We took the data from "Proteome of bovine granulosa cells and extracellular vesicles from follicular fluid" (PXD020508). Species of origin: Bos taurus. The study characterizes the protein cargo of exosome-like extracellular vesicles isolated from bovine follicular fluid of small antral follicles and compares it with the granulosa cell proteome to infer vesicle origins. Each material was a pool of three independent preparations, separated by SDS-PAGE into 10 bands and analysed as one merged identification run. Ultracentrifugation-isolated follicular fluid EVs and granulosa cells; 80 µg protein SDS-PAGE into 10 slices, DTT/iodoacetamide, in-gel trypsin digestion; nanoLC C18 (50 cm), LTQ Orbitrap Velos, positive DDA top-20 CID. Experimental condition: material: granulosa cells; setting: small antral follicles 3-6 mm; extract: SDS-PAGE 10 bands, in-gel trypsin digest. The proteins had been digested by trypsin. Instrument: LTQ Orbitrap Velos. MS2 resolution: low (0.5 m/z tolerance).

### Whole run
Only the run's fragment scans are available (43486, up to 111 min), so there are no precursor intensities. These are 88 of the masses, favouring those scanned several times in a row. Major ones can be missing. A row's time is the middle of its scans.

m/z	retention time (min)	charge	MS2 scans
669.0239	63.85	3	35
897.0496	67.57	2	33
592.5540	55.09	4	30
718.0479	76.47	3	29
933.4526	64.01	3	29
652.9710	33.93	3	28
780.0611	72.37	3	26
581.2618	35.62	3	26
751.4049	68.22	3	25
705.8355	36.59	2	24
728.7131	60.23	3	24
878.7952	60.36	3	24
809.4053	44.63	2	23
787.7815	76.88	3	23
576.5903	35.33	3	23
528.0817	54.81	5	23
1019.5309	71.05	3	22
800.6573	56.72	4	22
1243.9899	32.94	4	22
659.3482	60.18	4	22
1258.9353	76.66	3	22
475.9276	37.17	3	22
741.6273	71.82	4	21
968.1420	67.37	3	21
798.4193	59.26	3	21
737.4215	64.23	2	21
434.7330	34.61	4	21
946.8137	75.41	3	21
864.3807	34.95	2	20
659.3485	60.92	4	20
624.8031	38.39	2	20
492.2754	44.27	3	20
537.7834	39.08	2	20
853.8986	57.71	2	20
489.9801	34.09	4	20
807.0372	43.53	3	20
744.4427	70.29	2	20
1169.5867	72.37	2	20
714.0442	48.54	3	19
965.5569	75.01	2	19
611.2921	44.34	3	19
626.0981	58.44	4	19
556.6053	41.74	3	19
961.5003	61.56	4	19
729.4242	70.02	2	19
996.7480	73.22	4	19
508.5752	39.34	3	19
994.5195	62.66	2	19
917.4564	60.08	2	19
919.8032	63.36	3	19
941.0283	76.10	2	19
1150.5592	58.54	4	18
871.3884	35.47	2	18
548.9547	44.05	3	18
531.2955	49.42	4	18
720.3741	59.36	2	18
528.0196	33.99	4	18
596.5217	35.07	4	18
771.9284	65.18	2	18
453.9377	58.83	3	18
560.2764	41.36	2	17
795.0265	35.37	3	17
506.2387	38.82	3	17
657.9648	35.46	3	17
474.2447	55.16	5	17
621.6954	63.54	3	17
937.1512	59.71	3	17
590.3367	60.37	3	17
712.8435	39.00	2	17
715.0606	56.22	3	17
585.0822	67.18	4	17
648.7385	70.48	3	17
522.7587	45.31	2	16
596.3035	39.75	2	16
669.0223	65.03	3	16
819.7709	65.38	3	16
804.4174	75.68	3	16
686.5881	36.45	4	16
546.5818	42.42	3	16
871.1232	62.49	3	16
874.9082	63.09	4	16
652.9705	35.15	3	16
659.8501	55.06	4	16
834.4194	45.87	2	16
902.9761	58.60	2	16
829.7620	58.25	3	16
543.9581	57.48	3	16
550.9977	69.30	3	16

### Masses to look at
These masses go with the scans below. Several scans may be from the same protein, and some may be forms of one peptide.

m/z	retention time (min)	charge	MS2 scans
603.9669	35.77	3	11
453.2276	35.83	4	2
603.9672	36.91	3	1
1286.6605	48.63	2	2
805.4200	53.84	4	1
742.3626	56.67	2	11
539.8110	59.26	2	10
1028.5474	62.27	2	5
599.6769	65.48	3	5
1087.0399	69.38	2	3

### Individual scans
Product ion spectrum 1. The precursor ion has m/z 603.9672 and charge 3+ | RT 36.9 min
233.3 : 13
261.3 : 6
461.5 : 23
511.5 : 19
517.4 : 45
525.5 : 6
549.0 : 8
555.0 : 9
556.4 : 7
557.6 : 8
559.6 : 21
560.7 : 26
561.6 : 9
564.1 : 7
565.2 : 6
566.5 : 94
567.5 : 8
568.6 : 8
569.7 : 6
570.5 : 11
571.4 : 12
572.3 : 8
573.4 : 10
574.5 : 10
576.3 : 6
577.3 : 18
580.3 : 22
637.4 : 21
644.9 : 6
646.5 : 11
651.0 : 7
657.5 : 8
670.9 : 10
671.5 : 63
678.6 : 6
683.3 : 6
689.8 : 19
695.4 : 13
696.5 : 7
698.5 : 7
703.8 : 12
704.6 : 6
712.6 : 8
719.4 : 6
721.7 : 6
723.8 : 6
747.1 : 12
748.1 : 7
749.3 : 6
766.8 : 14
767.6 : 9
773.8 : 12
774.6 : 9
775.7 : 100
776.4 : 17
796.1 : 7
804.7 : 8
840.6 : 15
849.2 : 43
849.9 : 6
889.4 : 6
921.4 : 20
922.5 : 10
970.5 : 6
Possible sequences:
#1 IFGSNKNKPEDYQGGR (prob. 99%)
From: Protein disulfide-isomerase A6 (PDIA6, A6QNL5)
Ions assigned: 233.3 a2; 261.3 b2; 461.5 y8^2+; 517.4 y14^3+; 525.5 y9^2+; 566.5 y15^3+; 573.4 y10-H2O^2+; 580.3 y5; 637.4 y11-H2O^2+; 646.5 y11^2+; 695.4 y6; 696.5 y6 13C; 703.8 y12^2+; 747.1 y13^2+; 775.7 y14^2+; 849.2 y15^2+; 889.4 b8; 921.4 y8; 922.5 y8 13C

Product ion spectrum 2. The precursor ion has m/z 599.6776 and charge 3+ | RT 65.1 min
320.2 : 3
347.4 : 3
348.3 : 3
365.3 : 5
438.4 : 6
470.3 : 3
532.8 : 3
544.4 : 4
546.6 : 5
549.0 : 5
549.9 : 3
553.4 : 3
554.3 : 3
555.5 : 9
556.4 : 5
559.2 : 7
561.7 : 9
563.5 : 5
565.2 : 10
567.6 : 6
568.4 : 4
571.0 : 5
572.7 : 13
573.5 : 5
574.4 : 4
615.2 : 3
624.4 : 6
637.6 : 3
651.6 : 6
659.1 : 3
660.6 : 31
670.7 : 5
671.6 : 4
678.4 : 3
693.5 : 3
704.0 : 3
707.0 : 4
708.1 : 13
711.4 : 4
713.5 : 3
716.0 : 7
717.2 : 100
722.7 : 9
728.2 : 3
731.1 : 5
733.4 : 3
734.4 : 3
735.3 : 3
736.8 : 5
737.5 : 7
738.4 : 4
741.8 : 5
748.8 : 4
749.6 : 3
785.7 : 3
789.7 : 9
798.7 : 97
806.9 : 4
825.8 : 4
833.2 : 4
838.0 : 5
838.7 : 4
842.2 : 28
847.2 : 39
Possible sequences:
#1 NSYLEVLLKLADKYK (prob. 99%)
From: Protein disulfide-isomerase A6 (PDIA6, A6QNL5)
Ions assigned: 365.3 b3; 438.4 y3; 553.4 y4; 624.4 y5; 660.6 y11^2+; 708.1 y12-H2O^2+; 717.2 y12^2+; 737.5 y6; 738.4 y6 13C; 789.7 y13-H2O^2+; 798.7 y13^2+; 842.2 y14^2+

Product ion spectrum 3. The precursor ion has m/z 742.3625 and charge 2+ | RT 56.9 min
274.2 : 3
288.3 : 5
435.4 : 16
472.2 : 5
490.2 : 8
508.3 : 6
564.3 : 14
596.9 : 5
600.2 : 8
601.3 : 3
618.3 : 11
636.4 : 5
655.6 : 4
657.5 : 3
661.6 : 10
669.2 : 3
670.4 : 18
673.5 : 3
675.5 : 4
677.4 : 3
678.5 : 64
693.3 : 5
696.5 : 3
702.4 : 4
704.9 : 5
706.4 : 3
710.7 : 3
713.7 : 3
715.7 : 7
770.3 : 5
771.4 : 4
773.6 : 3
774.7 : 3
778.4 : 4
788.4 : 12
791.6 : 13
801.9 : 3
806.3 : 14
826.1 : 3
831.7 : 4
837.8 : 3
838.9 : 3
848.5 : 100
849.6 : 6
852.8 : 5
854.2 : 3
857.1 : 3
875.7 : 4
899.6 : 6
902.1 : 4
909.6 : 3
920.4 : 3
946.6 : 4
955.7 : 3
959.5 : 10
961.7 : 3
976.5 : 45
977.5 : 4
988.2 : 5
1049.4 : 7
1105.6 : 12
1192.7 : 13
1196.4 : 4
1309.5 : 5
Possible sequences:
#1 GSFSEQGINEFLR (prob. 99%)
From: Protein disulfide-isomerase A6 (PDIA6, A6QNL5)
Ions assigned: 274.2 b3-H2O; 288.3 y2; 435.4 y3; 490.2 b5-H2O; 508.3 b5; 564.3 y4; 596.9 y10^2+; 618.3 b6-H2O; 636.4 b6; 661.6 y11-H2O^2+; 670.4 y11^2+; 678.5 y5; 693.3 b7; 773.6 y6-H2O; 788.4 b8-H2O; 791.6 y6; 806.3 b8; 848.5 y7; 849.6 y7 13C; 920.4 b9; 959.5 y8-NH3; 976.5 y8; 977.5 y8 13C; 1049.4 b10; 1105.6 y9; 1192.7 y10; 1196.4 b11; 1309.5 b12

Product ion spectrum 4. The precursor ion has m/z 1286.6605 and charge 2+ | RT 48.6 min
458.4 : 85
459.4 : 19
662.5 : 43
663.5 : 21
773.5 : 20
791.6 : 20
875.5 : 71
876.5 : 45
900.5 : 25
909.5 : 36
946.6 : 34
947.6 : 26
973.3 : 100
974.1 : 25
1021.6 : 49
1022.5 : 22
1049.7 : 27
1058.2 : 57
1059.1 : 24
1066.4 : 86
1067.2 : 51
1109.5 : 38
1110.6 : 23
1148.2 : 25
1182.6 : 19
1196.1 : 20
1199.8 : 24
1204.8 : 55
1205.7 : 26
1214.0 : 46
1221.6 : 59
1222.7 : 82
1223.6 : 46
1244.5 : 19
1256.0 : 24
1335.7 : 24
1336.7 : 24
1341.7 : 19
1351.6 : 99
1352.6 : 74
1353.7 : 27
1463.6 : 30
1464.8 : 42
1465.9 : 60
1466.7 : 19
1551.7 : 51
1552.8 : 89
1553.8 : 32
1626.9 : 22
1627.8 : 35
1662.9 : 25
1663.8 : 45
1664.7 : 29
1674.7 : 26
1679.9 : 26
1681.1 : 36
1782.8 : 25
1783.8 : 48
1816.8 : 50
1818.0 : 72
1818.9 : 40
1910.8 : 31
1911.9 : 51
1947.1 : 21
Possible sequences:
#1 VGAVDADKHQSLGGQYGVQGFPTIK (prob. 99%)
From: Protein disulfide-isomerase A6 (PDIA6, A6QNL5)
Ions assigned: 458.4 y4; 459.4 y4 13C; 662.5 y6; 663.5 y6 13C; 773.5 y7-NH3; 875.5 b9-H2O; 876.5 b9-H2O 13C; 909.5 y17^2+; 946.6 y9; 973.3 y18^2+; 1021.6 b10; 1022.5 b10 13C; 1058.2 b21^2+; 1066.4 y20^2+; 1109.5 y10; 1110.6 y10 13C; 1199.8 y23-H2O^2+; 1221.6 b12; 1335.7 b14; 1336.7 b14 13C; 1351.6 y13; 1352.6 y13 13C; 1463.6 b15; 1464.8 y14; 1551.7 y15; 1626.9 b16; 1662.9 y16-NH3; 1679.9 y16; 1782.8 b18; 1816.8 y17; 1910.8 b19

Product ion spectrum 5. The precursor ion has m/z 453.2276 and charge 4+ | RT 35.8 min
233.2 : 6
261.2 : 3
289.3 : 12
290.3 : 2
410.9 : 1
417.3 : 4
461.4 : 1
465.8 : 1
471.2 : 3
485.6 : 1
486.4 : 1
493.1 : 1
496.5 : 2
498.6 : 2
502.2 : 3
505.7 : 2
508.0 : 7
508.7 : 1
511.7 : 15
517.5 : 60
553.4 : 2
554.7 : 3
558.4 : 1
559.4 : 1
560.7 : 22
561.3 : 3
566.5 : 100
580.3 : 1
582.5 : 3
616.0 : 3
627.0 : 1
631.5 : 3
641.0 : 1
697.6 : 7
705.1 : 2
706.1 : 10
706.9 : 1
The same neutral mass as scan 1, at another charge. Recurring here: scan 1's b2, y14^3+ and y15^3+.
Possible sequences:
#1 IFGSNKNKPEDYQGGR (prob. 99%)
From: Protein disulfide-isomerase A6 (PDIA6, A6QNL5)
Ions assigned: 233.2 a2; 261.2 b2; 289.3 y3; 417.3 y4; 511.7 y14-H2O^3+ or y14-NH3^3+; 517.5 y14^3+; 560.7 y15-H2O^3+ or y15-NH3^3+; 566.5 y15^3+; 582.5 y10^2+; 616.0 b11^2+; 697.6 b12^2+

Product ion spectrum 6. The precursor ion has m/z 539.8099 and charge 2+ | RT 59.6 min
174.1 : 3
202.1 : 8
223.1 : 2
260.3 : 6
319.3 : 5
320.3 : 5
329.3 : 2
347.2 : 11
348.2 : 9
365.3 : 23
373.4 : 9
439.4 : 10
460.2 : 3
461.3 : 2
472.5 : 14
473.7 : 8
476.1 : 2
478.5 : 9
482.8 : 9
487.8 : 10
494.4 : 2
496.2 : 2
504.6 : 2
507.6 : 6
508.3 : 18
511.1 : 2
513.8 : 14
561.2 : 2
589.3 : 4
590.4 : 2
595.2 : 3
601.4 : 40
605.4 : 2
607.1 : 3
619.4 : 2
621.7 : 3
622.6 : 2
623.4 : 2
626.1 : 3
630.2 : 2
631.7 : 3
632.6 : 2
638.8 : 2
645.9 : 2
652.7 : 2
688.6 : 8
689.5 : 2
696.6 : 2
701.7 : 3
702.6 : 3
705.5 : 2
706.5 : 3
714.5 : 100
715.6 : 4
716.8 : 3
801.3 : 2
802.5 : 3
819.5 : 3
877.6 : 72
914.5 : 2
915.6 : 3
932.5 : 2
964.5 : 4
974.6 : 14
Relative to scan 2, the neutral mass is about 718.41 Da lighter. The peaks in common include that scan's b3. Moved by the same mass, divided by the ion's charge: that scan's y13^2+ to 439.4 (y7^2+ here), y14^2+ to 482.8 (y8^2+ here).
Possible sequences:
#1 NSYLEVLLK (prob. 99%)
From: Protein disulfide-isomerase A6 (PDIA6, A6QNL5)
Ions assigned: 174.1 a2; 202.1 b2; 260.3 y2; 347.2 b3-H2O; 365.3 b3; 373.4 y3; 439.4 y7^2+; 472.5 y4; 478.5 b4; 482.8 y8^2+; 589.3 b5-H2O; 601.4 y5; 696.6 y6-H2O; 706.5 b6; 714.5 y6; 715.6 y6 13C; 802.5 b7-NH3; 819.5 b7; 877.6 y7; 914.5 b8-H2O; 915.6 b8-NH3; 932.5 b8

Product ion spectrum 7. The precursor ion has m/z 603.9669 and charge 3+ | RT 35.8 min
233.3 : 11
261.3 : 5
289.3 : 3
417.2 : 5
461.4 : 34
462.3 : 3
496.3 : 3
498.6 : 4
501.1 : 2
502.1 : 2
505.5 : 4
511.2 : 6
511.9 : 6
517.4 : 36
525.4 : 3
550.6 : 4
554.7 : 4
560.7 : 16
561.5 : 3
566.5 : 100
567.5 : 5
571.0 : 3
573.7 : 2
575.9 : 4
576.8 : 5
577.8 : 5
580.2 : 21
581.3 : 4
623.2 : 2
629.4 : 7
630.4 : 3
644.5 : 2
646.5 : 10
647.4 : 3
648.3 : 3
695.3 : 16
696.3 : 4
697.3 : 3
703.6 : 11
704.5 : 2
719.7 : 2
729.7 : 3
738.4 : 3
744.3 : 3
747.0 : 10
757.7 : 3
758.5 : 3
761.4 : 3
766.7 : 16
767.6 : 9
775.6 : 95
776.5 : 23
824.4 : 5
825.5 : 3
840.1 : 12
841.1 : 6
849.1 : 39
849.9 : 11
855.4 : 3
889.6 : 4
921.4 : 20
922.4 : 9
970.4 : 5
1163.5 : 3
Same precursor as scan 1. The peaks in common include that scan's y9^2+, y11^2+, y12^2+, y13^2+, y14^2+, y14^3+, y15^2+ and y15^3+.
Possible sequences:
#1 IFGSNKNKPEDYQGGR (prob. 99%)
From: Protein disulfide-isomerase A6 (PDIA6, A6QNL5)
Ions assigned: 233.3 a2; 261.3 b2; 289.3 y3; 417.2 y4; 461.4 y8^2+; 517.4 y14^3+; 525.4 y9^2+; 566.5 y15^3+; 580.2 y5; 581.3 y5 13C; 629.4 b6-H2O; 646.5 y11^2+; 695.3 y6; 696.3 y6 13C; 703.6 y12^2+; 744.3 b7-NH3; 747.0 y13^2+; 766.7 y14-H2O^2+ or y14-NH3^2+; 775.6 y14^2+; 824.4 y7; 825.5 y7 13C; 840.1 y15-H2O^2+; 849.1 y15^2+; 889.6 b8; 921.4 y8; 922.4 y8 13C; 1163.5 y10

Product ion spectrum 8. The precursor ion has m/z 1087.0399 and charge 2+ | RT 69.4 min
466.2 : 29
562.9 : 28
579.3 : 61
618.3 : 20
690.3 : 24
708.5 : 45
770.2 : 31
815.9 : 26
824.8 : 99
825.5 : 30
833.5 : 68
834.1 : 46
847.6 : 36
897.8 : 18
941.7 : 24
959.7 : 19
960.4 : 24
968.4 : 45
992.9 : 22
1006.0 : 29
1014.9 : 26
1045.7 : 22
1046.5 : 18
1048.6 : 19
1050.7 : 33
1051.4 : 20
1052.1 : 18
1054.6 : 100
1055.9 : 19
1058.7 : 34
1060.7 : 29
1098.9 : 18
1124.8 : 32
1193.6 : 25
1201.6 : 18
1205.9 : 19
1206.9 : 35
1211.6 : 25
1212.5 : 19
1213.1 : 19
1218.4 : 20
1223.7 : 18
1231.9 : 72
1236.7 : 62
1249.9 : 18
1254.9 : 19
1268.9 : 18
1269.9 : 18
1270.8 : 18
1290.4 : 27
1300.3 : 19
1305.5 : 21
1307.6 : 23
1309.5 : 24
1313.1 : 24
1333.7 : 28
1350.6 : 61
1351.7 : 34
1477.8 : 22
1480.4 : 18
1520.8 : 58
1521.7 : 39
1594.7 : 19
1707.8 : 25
Relative to scan 3, this peptide measures about 689.35 Da heavier. Recurring here: that scan's b12. Shifted by that mass, divided by the ion's charge: scan 3's y3 to 1124.8 (y9 here), y10^2+ to 941.7 (y16^2+ here).
Possible sequences:
#1 GSFSEQGINEFLRELSFGR (prob. 99%)
From: Protein disulfide-isomerase A6 (PDIA6, A6QNL5)
Ions assigned: 466.2 y4; 562.9 y9^2+; 579.3 y5; 618.3 b6-H2O; 708.5 y6; 833.5 y14^2+; 941.7 y16^2+; 959.7 y8-H2O; 1058.7 y18^2+; 1124.8 y9; 1309.5 b12; 1594.7 b14; 1707.8 b15

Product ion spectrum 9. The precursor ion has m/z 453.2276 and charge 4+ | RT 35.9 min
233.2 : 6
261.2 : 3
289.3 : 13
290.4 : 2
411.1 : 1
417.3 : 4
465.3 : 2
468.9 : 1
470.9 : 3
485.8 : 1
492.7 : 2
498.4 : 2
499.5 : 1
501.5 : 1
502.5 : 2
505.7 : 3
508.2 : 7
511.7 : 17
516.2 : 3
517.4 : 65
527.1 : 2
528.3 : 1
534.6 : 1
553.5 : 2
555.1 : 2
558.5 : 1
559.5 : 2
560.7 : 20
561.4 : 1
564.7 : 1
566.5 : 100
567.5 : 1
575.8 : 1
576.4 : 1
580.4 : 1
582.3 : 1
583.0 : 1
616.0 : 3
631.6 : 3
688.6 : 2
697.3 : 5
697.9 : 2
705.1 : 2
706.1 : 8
Same precursor as scan 5 and at about the same time. Recurring here: scan 5's b2, b11^2+, b12^2+, y3, y4, y14^3+ and y15^3+.
Possible sequences:
#1 IFGSNKNKPEDYQGGR (prob. 99%)
From: Protein disulfide-isomerase A6 (PDIA6, A6QNL5)
Ions assigned: 233.2 a2; 261.2 b2; 289.3 y3; 417.3 y4; 511.7 y14-H2O^3+ or y14-NH3^3+; 517.4 y14^3+; 560.7 y15-H2O^3+ or y15-NH3^3+; 566.5 y15^3+; 616.0 b11^2+; 697.3 b12^2+

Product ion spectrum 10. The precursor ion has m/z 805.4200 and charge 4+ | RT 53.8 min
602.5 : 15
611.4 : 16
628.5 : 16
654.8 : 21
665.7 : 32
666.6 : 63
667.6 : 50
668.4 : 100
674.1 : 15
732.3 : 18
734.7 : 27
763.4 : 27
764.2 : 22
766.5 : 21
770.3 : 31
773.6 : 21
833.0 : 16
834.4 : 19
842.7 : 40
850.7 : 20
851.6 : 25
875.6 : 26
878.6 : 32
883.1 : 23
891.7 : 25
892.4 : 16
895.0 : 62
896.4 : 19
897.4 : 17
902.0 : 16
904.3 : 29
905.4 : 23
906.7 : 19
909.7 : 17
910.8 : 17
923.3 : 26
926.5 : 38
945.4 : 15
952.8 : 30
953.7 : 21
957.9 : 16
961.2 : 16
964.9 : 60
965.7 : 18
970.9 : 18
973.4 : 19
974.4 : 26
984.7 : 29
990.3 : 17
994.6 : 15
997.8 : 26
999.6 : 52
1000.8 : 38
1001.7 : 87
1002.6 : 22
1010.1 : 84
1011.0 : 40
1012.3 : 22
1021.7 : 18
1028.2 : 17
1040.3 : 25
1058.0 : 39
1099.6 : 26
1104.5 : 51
Possible sequences:
#1 VGAVDADKHQSLGGQYGVQGFPTIKIFGSNK (prob. 99%)
From: Protein disulfide-isomerase A6 (PDIA6, A6QNL5)
Ions assigned: 668.4 b14^2+; 842.7 b17^2+; 878.6 y16^2+; 906.7 y8; 926.5 y26^3+; 964.9 y27^3+; 984.7 b20^2+; 999.6 y19^2+; 1058.0 b21^2+; 1099.6 y21^2+; 1104.5 y10

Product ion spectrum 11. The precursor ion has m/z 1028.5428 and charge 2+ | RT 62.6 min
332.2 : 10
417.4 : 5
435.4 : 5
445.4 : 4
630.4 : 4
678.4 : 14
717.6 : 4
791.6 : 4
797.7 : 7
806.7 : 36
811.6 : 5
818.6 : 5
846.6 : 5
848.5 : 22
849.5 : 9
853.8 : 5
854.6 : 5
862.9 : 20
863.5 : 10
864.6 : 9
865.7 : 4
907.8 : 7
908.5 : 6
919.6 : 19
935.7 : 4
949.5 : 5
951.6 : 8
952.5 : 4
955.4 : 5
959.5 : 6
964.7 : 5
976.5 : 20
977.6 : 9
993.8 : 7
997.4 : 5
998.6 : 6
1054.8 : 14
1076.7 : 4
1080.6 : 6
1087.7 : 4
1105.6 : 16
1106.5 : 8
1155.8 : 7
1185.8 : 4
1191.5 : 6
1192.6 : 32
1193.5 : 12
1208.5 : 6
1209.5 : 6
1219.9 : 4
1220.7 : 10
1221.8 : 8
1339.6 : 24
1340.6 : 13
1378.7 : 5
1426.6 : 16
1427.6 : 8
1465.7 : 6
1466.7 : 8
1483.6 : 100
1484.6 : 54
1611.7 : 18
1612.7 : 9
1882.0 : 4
Compared with scan 3, this peptide measures about 572.36 Da heavier. Shared peaks include that scan's y3, y5, y6, y7, y8, y9 and y10. Moved by the same mass: that scan's b5 to 1080.6 (b10 here), b6 to 1208.5 (b11 here), b8 to 1378.7 (b13 here), b12 to 1882.0 (b17 here).
Possible sequences:
#1 FALLKGSFSEQGINEFLR (prob. 99%)
From: Protein disulfide-isomerase A6 (PDIA6, A6QNL5)
Ions assigned: 332.2 b3; 435.4 y3; 445.4 b4; 630.4 b6; 678.4 y5; 717.6 b7; 791.6 y6; 806.7 y14^2+; 846.6 b8-H2O; 848.5 y7; 849.5 y7 13C; 862.9 y15^2+; 919.6 y16^2+; 951.6 b9; 952.5 b9 13C; 959.5 y8-NH3; 976.5 y8; 977.6 y8 13C; 1080.6 b10; 1087.7 y9-H2O; 1105.6 y9; 1106.5 y9 13C; 1191.5 b11-NH3; 1192.6 y10; 1193.5 y10 13C; 1208.5 b11; 1339.6 y11; 1340.6 y11 13C; 1378.7 b13; 1426.6 y12; 1427.6 y12 13C; 1465.7 y13-H2O; 1466.7 y13-NH3; 1483.6 y13; 1484.6 y13 13C; 1611.7 y14; 1612.7 y14 13C; 1882.0 b17

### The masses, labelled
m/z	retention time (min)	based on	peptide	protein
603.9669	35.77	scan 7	IFGSNKNKPEDYQGGR	PDIA6
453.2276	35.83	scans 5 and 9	IFGSNKNKPEDYQGGR	PDIA6
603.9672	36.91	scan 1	IFGSNKNKPEDYQGGR	PDIA6
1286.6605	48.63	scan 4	VGAVDADKHQSLGGQYGVQGFPTIK	PDIA6
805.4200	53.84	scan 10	VGAVDADKHQSLGGQYGVQGFPTIKIFGSNK	PDIA6
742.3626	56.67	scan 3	GSFSEQGINEFLR	PDIA6
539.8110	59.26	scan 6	NSYLEVLLK	PDIA6
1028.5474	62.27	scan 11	FALLKGSFSEQGINEFLR	PDIA6
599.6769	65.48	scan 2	NSYLEVLLKLADKYK	PDIA6
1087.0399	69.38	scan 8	GSFSEQGINEFLRELSFGR	PDIA6

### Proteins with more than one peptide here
- Scans 1, 2, 3, 4, 5, 6, 7, 8, 9, 10 and 11: 8 peptides of Protein disulfide-isomerase A6 (PDIA6, A6QNL5). These scans cover residues 91-131, 327-341 and 382-405 of its 453 residues.